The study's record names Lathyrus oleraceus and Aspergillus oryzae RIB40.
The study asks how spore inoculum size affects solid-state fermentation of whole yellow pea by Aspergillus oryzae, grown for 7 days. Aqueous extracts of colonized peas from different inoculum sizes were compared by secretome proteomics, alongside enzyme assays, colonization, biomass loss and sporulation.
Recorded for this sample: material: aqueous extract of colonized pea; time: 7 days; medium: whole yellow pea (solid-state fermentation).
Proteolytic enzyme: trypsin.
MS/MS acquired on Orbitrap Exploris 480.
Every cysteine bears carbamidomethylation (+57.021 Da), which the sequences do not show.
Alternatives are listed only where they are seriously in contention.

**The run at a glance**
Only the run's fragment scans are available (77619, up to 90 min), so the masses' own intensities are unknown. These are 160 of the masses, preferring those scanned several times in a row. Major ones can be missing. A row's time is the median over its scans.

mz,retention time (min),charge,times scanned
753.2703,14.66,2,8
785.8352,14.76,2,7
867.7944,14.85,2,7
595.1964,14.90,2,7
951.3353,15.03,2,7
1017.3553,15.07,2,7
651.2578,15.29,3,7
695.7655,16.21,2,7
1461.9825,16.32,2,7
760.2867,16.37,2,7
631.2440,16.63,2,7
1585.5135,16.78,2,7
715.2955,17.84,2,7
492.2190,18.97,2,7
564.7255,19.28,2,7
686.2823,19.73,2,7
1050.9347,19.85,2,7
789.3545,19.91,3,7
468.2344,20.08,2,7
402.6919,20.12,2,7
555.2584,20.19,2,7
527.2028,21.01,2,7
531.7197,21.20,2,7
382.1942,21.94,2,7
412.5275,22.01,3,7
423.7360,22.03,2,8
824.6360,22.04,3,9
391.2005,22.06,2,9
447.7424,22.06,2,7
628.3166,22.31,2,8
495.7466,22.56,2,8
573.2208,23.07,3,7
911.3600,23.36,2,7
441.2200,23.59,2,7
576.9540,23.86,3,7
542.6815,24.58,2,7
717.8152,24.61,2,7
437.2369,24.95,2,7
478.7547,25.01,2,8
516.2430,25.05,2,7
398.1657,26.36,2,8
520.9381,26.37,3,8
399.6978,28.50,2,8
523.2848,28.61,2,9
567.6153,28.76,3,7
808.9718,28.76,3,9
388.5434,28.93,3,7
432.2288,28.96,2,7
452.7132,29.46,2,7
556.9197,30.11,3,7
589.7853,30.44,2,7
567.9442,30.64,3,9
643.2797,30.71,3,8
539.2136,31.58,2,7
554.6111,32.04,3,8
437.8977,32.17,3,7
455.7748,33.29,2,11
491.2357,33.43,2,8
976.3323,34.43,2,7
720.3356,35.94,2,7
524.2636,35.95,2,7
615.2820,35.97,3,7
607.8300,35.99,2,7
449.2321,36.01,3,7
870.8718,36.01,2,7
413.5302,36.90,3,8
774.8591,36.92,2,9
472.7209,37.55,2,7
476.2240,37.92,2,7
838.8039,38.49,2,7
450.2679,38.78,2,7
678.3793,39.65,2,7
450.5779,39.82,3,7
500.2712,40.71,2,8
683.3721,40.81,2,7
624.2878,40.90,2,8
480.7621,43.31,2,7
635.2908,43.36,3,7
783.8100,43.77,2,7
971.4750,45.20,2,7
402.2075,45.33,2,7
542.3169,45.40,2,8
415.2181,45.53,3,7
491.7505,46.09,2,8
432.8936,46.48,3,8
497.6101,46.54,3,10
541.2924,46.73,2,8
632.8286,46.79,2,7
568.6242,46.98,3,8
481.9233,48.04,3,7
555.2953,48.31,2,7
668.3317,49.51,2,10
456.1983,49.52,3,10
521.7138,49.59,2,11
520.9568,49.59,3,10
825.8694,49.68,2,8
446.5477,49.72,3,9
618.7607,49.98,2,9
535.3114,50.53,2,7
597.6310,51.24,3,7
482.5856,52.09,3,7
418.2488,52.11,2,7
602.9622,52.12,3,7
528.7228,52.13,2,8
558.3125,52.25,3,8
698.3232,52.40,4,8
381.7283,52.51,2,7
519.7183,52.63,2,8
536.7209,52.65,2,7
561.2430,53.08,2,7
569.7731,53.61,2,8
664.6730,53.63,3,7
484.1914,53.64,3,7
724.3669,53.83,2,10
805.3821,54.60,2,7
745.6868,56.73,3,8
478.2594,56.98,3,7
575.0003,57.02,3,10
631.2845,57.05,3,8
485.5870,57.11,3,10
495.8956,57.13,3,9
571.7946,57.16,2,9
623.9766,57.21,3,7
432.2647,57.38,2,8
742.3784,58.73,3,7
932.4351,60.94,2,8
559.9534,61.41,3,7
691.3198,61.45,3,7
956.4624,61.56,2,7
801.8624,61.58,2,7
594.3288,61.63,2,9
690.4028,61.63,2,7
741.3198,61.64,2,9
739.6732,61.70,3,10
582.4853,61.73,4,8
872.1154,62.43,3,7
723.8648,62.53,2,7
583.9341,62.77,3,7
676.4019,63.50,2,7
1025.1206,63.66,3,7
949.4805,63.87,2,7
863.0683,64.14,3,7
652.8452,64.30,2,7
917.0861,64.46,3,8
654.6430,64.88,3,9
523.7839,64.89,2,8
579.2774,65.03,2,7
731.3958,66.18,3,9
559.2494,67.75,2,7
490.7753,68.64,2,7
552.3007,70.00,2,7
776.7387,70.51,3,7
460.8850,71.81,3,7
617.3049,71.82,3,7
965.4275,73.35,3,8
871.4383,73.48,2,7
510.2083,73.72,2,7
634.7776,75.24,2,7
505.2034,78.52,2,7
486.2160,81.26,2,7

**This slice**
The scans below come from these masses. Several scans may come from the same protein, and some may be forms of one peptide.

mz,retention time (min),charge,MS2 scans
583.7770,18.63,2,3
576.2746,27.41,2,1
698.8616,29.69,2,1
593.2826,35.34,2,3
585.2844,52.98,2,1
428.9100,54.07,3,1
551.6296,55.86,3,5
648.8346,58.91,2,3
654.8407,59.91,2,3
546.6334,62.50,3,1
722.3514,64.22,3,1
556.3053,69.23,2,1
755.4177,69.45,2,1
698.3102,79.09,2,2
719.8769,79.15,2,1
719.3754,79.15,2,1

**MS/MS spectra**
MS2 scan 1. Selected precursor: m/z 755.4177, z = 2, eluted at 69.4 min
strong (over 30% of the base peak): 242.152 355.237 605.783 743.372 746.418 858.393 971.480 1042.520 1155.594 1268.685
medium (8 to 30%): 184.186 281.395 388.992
Labelled peaks: 242.152 (b2), 355.237 (b3), 743.372 (y6), 746.418 (precursor-H2O++), 858.393 (y7), 971.480 (y8), 1042.520 (y9), 1155.594 (y10), 1268.685 (y11)
Proposed peptides:
1. QLLLAIDPDDIQR (99%)
From: DNA, SC023 (AO090023000743, Q2UGR6)

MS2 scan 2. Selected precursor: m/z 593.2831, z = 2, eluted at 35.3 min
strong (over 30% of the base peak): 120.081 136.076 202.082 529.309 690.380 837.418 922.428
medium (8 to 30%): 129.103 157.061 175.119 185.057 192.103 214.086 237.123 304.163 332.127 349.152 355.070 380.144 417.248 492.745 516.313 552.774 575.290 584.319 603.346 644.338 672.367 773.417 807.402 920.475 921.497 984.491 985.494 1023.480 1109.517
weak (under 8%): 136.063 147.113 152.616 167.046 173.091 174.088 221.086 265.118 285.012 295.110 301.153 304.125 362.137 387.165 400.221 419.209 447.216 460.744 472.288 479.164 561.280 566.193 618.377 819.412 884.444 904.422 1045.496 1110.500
Labelled peaks: 120.081 (immonium F), 174.088 (a2), 175.119 (y1), 185.057 (b2-NH3), 202.082 (b2), 295.110 (internal-FM[+15.9949]), 304.163 (y2), 332.127 (b3-NH3), 349.152 (b3), 400.221 (y3-NH3), 417.248 (y3), 419.209 (y7++), 460.744 (y8-CH4SO++), 479.164 (b4-NH3), 492.745 (y8++), 516.313 (y4), 561.280 (precursor-CH4SO++), 566.193 (b5-NH3), 603.346 (y5), 672.367 (y6-H2O), 690.380 (y6), 773.417 (y7-CH4SO), 819.412 (y7-H2O), 837.418 (y7), 984.491 (y8), 985.494 (y8 isotope)
Proposed peptides:
1. SNFM[+15.9949]SSVIER (99%)
From: DNA, SC102 (AO090102000599, Q2U9Z9)
Probable co-eluting peptide: YTDYDGPSIR [z=2] - 265.118 (b2), 380.144 (b3), 472.288 (y4), 529.309 (y5), 644.338 (y6), 807.402 (y7), 922.428 (y8), 1023.480 (y9)

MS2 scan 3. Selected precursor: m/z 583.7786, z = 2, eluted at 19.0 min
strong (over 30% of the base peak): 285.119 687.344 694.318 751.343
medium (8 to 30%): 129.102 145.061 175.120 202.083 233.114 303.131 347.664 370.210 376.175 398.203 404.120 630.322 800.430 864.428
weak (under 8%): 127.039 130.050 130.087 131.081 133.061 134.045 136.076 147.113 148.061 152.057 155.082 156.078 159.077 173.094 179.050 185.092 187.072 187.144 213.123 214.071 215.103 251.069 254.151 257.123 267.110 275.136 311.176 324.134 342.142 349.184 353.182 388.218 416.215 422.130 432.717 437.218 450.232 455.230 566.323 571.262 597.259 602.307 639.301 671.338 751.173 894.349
Labelled peaks: 131.081 (internal-GT-CO), 145.061 (b2), 155.082 (internal-GP), 159.077 (internal-GT), 175.120 (y1), 202.083 (b3), 275.136 (a4), 285.119 (b4-H2O), 303.131 (b4), 347.664 (y6++), 349.184 (y3), 376.175 (y7++), 388.218 (a5), 398.203 (b5-H2O), 416.215 (b5), 432.717 (y8++), 450.232 (y4), 455.230 (b6-H2O), 630.322 (y6-CH4SO), 687.344 (y7-CH4SO), 694.318 (y6), 751.343 (y7), 800.430 (y8-CH4SO), 864.428 (y8)
Proposed peptides:
1. SGGTIGPM[+15.9949]TSSR (99%)
From: DNA, SC102 (AO090102000599, Q2U9Z9)

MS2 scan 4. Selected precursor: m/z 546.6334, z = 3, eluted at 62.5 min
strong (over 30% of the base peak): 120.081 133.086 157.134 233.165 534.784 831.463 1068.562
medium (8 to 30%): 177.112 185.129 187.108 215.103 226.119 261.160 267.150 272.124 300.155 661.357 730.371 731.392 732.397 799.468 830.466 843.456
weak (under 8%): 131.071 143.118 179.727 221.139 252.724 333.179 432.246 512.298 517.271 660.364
Labelled peaks: 157.134 (a2), 185.129 (b2), 272.124 (internal-DVG), 300.155 (b3), 512.298 (y4), 534.784 (y9++), 660.364 (y12-H2O++), 730.371 (y6), 843.456 (y7), 1068.562 (y9)
Proposed peptides:
1. AIDVGIPQLSMHSIR picked at isotope +1 (90%)
From: DNA, SC102 (AO090102000599, Q2U9Z9)

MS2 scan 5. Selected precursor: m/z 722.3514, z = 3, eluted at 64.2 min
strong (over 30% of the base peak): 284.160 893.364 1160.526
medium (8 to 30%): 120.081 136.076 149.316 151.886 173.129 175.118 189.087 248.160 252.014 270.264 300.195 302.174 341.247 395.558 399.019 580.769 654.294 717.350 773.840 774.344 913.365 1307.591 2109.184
Labelled peaks: 120.081 (immonium F), 136.076 (immonium Y), 189.087 (b2), 248.160 (y2), 284.160 (b3-H2O), 302.174 (b3), 580.769 (y10++), 654.294 (y11++), 773.840 (y13-H2O++), 774.344 (y13-NH3++), 893.364 (y7), 1160.526 (y10), 1307.591 (y11)
Proposed peptides:
1. TSLVSLQEFPGIHDDYDTK (90%)
From: DNA, SC023 (AO090023000743, Q2UGR6)

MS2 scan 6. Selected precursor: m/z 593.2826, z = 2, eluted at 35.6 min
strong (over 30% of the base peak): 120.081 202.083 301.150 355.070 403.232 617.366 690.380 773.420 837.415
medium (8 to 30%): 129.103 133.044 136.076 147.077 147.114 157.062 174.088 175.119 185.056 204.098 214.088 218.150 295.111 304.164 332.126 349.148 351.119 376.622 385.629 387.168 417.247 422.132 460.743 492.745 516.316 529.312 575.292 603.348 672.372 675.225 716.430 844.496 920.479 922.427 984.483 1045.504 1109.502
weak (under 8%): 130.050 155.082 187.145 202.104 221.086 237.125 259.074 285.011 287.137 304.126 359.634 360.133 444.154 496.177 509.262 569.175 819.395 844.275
The same precursor as scan 2 and at about the same time. The peaks in common include that scan's y2, y3, y4, y5, y6, y7, y8 and y8++.
Labelled peaks: 120.081 (immonium F), 174.088 (a2), 175.119 (y1), 185.056 (b2-NH3), 202.083 (b2), 287.137 (y2-NH3), 295.111 (internal-FM[+15.9949]), 304.164 (y2), 332.126 (b3-NH3), 349.148 (b3), 417.247 (y3), 460.743 (y8-CH4SO++), 492.745 (y8++), 516.316 (y4), 603.348 (y5), 672.372 (y6-H2O), 690.380 (y6), 773.420 (y7-CH4SO), 837.415 (y7), 984.483 (y8)
Proposed peptides:
1. SNFM[+15.9949]SSVIER (99%)
From: DNA, SC102 (AO090102000599, Q2U9Z9)

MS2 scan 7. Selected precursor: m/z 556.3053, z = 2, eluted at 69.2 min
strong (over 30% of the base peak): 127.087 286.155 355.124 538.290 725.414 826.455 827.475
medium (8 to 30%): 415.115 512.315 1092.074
Labelled peaks: 286.155 (b2), 725.414 (y6), 826.455 (y7)
Proposed peptides:
1. VWTPWLGPR (80%)
From: DNA, SC023 (AO090023000743, Q2UGR6), if the peptide is right

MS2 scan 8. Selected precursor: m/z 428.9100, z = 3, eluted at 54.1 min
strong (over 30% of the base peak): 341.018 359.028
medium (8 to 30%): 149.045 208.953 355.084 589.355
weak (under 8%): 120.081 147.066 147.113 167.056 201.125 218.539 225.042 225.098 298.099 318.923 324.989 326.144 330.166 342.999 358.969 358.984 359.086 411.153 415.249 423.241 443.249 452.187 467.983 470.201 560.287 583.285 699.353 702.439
Labelled peaks: 147.113 (y1), 225.098 (b2), 326.144 (b3), 423.241 (precursor-NH3+++), 452.187 (b5-H2O), 470.201 (b5), 583.285 (b6), 589.355 (y5), 702.439 (y6)
Proposed peptides:
1. SHTSGIITDLIK (90%)
From: DNA, SC023 (AO090023000743, Q2UGR6)

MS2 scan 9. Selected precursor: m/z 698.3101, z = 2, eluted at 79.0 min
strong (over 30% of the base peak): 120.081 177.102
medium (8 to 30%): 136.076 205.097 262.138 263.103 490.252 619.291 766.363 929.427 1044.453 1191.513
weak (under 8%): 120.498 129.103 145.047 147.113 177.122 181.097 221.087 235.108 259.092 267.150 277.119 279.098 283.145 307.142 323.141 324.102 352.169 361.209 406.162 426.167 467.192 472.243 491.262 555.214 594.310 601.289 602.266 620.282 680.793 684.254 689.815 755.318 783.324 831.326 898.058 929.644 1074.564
Labelled peaks: 120.081 (immonium F), 129.103 (y1-H2O), 136.076 (immonium Y), 147.113 (y1), 177.102 (a2), 205.097 (b2), 235.108 (internal-FD-CO), 259.092 (internal-EE), 262.138 (y2), 263.103 (internal-FD), 277.119 (internal-FE), 279.098 (internal-DY), 352.169 (b3), 361.209 (y3), 406.162 (internal-FEE), 426.167 (internal-FDY), 467.192 (b4), 472.243 (y4-H2O), 490.252 (y4), 555.214 (internal-DYFE), 601.289 (y5-H2O), 602.266 (y5-NH3), 619.291 (y5), 766.363 (y6), 929.427 (y7), 1044.453 (y8), 1191.513 (y9)
Proposed peptides:
1. GFFDYFEEVDK (99%)
From: DNA, SC102 (AO090102000599, Q2U9Z9)

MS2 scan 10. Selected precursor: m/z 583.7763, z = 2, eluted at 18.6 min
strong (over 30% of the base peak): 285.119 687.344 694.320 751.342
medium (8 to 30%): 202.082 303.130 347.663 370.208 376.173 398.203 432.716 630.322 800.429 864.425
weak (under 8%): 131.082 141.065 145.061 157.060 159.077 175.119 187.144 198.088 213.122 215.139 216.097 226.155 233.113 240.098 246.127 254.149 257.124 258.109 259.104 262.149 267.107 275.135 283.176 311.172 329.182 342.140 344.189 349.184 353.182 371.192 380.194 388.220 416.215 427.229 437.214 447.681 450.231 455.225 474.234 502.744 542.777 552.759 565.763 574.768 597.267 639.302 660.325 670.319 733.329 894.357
Same precursor as scan 3 and at about the same time. The peaks in common include that scan's y3, y4, y6, y6++, y7, y7++, y8 and y8++.
Labelled peaks: 131.082 (internal-GT-CO), 141.065 (internal-GT-H2O), 145.061 (b2), 159.077 (internal-GT), 175.119 (y1), 187.144 (internal-TI-CO), 198.088 (internal-GGT-H2O), 202.082 (b3), 215.139 (internal-TI), 216.097 (internal-GGT), 262.149 (y2), 275.135 (a4), 285.119 (b4-H2O), 303.130 (b4), 329.182 (internal-GGTI), 347.663 (y6++), 349.184 (y3), 376.173 (y7++), 388.220 (a5), 398.203 (b5-H2O), 416.215 (b5), 432.716 (y8++), 450.231 (y4), 455.225 (b6-H2O), 474.234 (y9-H2O++), 502.744 (y10-H2O++), 574.768 (precursor-H2O++), 597.267 (y5), 630.322 (y6-CH4SO), 687.344 (y7-CH4SO), 694.320 (y6), 733.329 (y7-H2O), 751.342 (y7), 800.429 (y8-CH4SO), 864.425 (y8)
Proposed peptides:
1. SGGTIGPM[+15.9949]TSSR (99%)
From: DNA, SC102 (AO090102000599, Q2U9Z9)

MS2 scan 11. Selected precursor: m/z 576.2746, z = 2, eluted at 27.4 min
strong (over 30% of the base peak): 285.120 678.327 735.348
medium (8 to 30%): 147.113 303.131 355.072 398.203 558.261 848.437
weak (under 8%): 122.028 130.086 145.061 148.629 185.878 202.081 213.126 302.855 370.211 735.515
Labelled peaks: 145.061 (b2), 202.081 (b3), 285.120 (b4-H2O), 303.131 (b4), 398.203 (b5-H2O), 678.327 (y6), 735.348 (y7), 848.437 (y8)
Proposed peptides:
1. SGGTIGPMTSSR picked at isotope +1 (85%)
From: DNA, SC102 (AO090102000599, Q2U9Z9)

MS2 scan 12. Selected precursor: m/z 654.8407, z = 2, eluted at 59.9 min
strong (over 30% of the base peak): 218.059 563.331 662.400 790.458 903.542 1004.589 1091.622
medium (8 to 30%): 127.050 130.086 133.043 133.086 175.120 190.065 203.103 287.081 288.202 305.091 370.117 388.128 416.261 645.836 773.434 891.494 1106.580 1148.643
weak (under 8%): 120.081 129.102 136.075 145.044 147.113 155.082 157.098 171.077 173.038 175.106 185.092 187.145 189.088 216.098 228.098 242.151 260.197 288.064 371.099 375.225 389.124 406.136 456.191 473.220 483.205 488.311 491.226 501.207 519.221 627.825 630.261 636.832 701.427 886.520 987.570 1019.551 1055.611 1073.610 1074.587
Labelled peaks: 120.081 (immonium F), 133.043 (a1), 171.077 (internal-ST-H2O), 175.120 (y1), 189.088 (internal-ST), 190.065 (a2), 218.059 (b2), 242.151 (internal-LQ), 287.081 (b3-H2O), 288.202 (y2), 305.091 (b3), 388.128 (b4-H2O), 406.136 (b4), 416.261 (y3), 491.226 (a5), 519.221 (b5), 563.331 (y4), 630.261 (b6-NH3), 645.836 (precursor-H2O++), 662.400 (y5), 773.434 (y6-NH3), 790.458 (y6), 886.520 (y7-NH3), 903.542 (y7), 987.570 (y8-NH3), 1004.589 (y8), 1073.610 (y9-H2O), 1074.587 (y9-NH3), 1091.622 (y9), 1148.643 (y10)
Proposed peptides:
1. CGSTLQVFQIR (99%)
From: DNA, SC102 (AO090102000599, Q2U9Z9)

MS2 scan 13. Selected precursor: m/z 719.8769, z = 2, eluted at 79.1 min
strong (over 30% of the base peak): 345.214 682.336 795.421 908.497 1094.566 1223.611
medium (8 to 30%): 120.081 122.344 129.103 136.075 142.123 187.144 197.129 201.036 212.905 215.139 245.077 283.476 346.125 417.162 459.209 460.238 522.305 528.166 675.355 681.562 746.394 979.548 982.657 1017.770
Labelled peaks: 120.081 (immonium F), 187.144 (a2), 197.129 (b2-H2O), 215.139 (b2), 245.077 (internal-ED), 346.125 (internal-TED), 417.162 (internal-TEDA), 459.209 (b4), 522.305 (y4), 682.336 (y5), 795.421 (y6), 908.497 (y7), 979.548 (y8), 1094.566 (y9), 1223.611 (y10)
Proposed peptides:
1. LTEDAILCSFLR picked at isotope +1 (99%)
From: DNA, SC023 (AO090023000743, Q2UGR6)

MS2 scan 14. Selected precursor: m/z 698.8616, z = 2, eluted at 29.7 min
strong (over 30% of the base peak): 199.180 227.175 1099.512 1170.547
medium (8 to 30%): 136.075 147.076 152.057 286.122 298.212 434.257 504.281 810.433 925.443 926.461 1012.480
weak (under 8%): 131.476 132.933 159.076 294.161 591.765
Labelled peaks: 159.076 (internal-AS), 199.180 (a2), 227.175 (b2), 298.212 (b3), 434.257 (y4), 925.443 (y9), 1012.480 (y10), 1099.512 (y11), 1170.547 (y12)
Proposed peptides:
1. LLASSDSTSTSSIK (90%)
From: DNA, SC102 (AO090102000599, Q2U9Z9)

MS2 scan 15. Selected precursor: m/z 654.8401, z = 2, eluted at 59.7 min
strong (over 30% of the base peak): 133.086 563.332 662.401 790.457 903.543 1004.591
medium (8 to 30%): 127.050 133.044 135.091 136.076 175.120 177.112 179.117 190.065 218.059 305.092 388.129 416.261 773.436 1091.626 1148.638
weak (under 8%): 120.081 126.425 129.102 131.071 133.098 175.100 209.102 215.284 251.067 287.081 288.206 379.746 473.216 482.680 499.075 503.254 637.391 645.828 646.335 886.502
The same precursor as scan 12 and at about the same time. The peaks in common include that scan's y3, y4, y5, y6, y7, y8, y9 and y10.
Labelled peaks: 120.081 (immonium F), 133.044 (a1), 175.120 (y1), 190.065 (a2), 218.059 (b2), 287.081 (b3-H2O), 288.206 (y2), 305.092 (b3), 388.129 (b4-H2O), 416.261 (y3), 563.332 (y4), 645.828 (precursor-H2O++), 646.335 (precursor-NH3++), 662.401 (y5), 773.436 (y6-NH3), 790.457 (y6), 886.502 (y7-NH3), 903.543 (y7), 1004.591 (y8), 1091.626 (y9), 1148.638 (y10)
Proposed peptides:
1. CGSTLQVFQIR (99%)
From: DNA, SC102 (AO090102000599, Q2U9Z9)

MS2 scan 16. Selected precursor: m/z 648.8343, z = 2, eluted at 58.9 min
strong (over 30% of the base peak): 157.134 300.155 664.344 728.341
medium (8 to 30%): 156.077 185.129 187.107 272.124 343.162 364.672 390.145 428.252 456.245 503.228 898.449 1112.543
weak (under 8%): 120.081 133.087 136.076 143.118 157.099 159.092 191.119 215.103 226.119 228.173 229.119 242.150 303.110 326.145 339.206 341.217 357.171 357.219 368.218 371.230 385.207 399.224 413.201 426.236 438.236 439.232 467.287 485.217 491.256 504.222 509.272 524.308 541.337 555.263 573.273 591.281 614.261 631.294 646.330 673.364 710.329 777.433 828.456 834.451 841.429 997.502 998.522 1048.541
Labelled peaks: 156.077 (y1), 157.099 (internal-VG), 157.134 (a2), 185.129 (b2), 187.107 (internal-DV-CO), 215.103 (internal-DV), 226.119 (internal-PQ), 229.119 (internal-ID), 242.150 (internal-QL), 272.124 (internal-DVG), 300.155 (b3), 303.110 (y2), 326.145 (y3-CH4SO), 339.206 (internal-IPQ), 364.672 (y6++), 371.230 (a4), 385.207 (internal-IDVG), 390.145 (y3), 399.224 (b4), 426.236 (internal-PQLS), 428.252 (a5), 438.236 (b5-H2O), 439.232 (y4-CH4SO), 456.245 (b5), 485.217 (y4-H2O), 503.228 (y4), 573.273 (internal-PQLSM[+15.9949]), 614.261 (y5-NH3), 631.294 (y5), 664.344 (y6-CH4SO), 710.329 (y6-H2O), 728.341 (y6), 834.451 (y8-CH4SO), 841.429 (y7), 898.449 (y8), 997.502 (y9), 1048.541 (y10-CH4SO), 1112.543 (y10)
Proposed peptides:
1. AIDVGIPQLSM[+15.9949]H (99%)
From: DNA, SC102 (AO090102000599, Q2U9Z9)

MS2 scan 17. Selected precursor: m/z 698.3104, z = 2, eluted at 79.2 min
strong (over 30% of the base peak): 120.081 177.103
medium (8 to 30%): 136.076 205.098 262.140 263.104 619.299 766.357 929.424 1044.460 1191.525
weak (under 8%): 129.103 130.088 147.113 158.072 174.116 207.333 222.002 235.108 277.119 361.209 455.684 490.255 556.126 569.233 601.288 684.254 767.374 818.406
Same precursor as scan 9 and at about the same time. Recurring here: scan 9's y2, y3, y4, y5, y6, y7, y8 and y9.
Labelled peaks: 120.081 (immonium F), 129.103 (y1-H2O), 130.088 (y1-NH3), 136.076 (immonium Y), 147.113 (y1), 177.103 (a2), 205.098 (b2), 235.108 (internal-FD-CO), 262.140 (y2), 263.104 (internal-FD), 277.119 (internal-FE), 361.209 (y3), 490.255 (y4), 601.288 (y5-H2O), 619.299 (y5), 766.357 (y6), 929.424 (y7), 1044.460 (y8), 1191.525 (y9)
Proposed peptides:
1. GFFDYFEEVDK (99%)
From: DNA, SC102 (AO090102000599, Q2U9Z9)

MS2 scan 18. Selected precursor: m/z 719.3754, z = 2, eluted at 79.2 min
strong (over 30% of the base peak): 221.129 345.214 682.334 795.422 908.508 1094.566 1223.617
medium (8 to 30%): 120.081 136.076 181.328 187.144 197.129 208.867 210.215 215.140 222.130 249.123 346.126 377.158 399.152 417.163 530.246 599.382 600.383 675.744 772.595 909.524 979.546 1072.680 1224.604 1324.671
Labelled peaks: 120.081 (immonium F), 187.144 (a2), 197.129 (b2-H2O), 215.140 (b2), 346.126 (internal-TED), 417.163 (internal-TEDA), 530.246 (b5), 682.334 (y5), 795.422 (y6), 908.508 (y7), 979.546 (y8), 1094.566 (y9), 1223.617 (y10), 1324.671 (y11)
Proposed peptides:
1. LTEDAILCSFLR (99%)
From: DNA, SC023 (AO090023000743, Q2UGR6)

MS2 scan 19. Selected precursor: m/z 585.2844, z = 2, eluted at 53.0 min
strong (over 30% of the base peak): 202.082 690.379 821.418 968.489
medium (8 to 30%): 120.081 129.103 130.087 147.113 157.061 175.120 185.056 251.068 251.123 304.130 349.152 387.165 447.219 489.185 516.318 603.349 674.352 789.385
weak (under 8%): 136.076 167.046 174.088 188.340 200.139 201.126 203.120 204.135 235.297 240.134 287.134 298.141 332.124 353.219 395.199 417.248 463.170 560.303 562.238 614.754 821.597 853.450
Compared with scan 6, this peptide measures about 16.00 Da lighter. Shared peaks include that scan's b2, b3, y1, y3, y4, y5 and y6. Moved by the same mass: scan 6's y7 to 821.418, y8 to 968.489.
Labelled peaks: 120.081 (immonium F), 174.088 (a2), 175.120 (y1), 185.056 (b2-NH3), 202.082 (b2), 287.134 (y2-NH3), 332.124 (b3-NH3), 349.152 (b3), 417.248 (y3), 463.170 (b4-NH3), 516.318 (y4), 603.349 (y5), 690.379 (y6), 821.418 (y7), 968.489 (y8)
Proposed peptides:
1. SNFMSSVIER (99%)
From: DNA, SC102 (AO090102000599, Q2U9Z9)

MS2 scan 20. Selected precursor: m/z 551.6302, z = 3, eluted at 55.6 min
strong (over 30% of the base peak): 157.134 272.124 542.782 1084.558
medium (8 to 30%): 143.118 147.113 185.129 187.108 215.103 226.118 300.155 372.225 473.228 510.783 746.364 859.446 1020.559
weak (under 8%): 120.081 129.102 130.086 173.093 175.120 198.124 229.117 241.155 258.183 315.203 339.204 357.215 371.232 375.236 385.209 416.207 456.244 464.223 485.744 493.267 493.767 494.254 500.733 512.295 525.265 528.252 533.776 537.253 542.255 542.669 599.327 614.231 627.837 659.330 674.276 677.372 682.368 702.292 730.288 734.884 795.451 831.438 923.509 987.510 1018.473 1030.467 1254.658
Relative to scan 16, the neutral mass is about 356.21 Da heavier. Recurring here: scan 16's b2, b3 and b5. Moved by the same mass: that scan's y1 to 512.295 (y4 here), y2 to 659.330 (y5 here), y3 to 746.364 (y6 here), y4 to 859.446 (y7 here), y5 to 987.510 (y8 here).
Labelled peaks: 157.134 (a2), 175.120 (y1), 185.129 (b2), 187.108 (internal-DV-CO), 198.124 (internal-PQ-CO), 215.103 (internal-DV), 226.118 (internal-PQ), 229.117 (internal-ID), 272.124 (internal-DVG), 300.155 (b3), 339.204 (internal-IPQ), 375.236 (y3), 385.209 (internal-IDVG), 456.244 (b5), 485.744 (y8-NH3++), 494.254 (y8++), 510.783 (y9-CH4SO++), 512.295 (y4), 533.776 (y9-H2O++), 542.782 (y9++), 599.327 (y10++), 627.837 (y11++), 659.330 (y5), 677.372 (y12++), 682.368 (y6-CH4SO), 734.884 (y13++), 746.364 (y6), 795.451 (y7-CH4SO), 859.446 (y7), 923.509 (y8-CH4SO), 987.510 (y8), 1020.559 (y9-CH4SO), 1084.558 (y9), 1254.658 (y11)
Proposed peptides:
1. AIDVGIPQLSM[+15.9949]HSIR (99%)
From: DNA, SC102 (AO090102000599, Q2U9Z9)

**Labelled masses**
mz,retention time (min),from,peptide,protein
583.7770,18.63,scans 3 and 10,SGGTIGPM[+15.9949]TSSR,"DNA, SC102 (Q2U9Z9)"
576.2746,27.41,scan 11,SGGTIGPMTSSR picked at isotope +1,"DNA, SC102 (Q2U9Z9)"
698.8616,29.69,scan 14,LLASSDSTSTSSIK,"DNA, SC102 (Q2U9Z9)"
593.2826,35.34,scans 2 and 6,SNFM[+15.9949]SSVIER,"DNA, SC102 (Q2U9Z9)"
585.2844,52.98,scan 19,SNFMSSVIER,"DNA, SC102 (Q2U9Z9)"
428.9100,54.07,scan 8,SHTSGIITDLIK,"DNA, SC023 (Q2UGR6)"
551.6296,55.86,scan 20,AIDVGIPQLSM[+15.9949]HSIR,"DNA, SC102 (Q2U9Z9)"
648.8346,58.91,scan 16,AIDVGIPQLSM[+15.9949]H,"DNA, SC102 (Q2U9Z9)"
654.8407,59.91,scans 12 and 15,CGSTLQVFQIR,"DNA, SC102 (Q2U9Z9)"
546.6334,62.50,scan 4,AIDVGIPQLSMHSIR picked at isotope +1,"DNA, SC102 (Q2U9Z9)"
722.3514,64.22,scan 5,TSLVSLQEFPGIHDDYDTK,"DNA, SC023 (Q2UGR6)"
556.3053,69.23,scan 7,VWTPWLGPR (uncertain),"DNA, SC023 (Q2UGR6), if the peptide is right"
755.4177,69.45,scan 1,QLLLAIDPDDIQR,"DNA, SC023 (Q2UGR6)"
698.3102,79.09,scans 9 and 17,GFFDYFEEVDK,"DNA, SC102 (Q2U9Z9)"
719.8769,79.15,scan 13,LTEDAILCSFLR picked at isotope +1,"DNA, SC023 (Q2UGR6)"
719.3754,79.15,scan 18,LTEDAILCSFLR,"DNA, SC023 (Q2UGR6)"

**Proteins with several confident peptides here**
- Scans 1, 5, 8, 13 and 18: 4 peptides of DNA, SC023 (AO090023000743, Q2UGR6). These scans cover residues 239-250, 491-503, 723-741 and 746-757 of its 915 residues. Scan 7 may belong here too.
- Scans 2, 3, 4, 6, 9, 10, 11, 12, 14, 15, 16, 17, 19 and 20: 7 peptides of DNA, SC102 (AO090102000599, Q2U9Z9). These scans cover residues 344-357, 377-386, 465-475, 480-491, 496-510 and 527-537 of its 542 residues.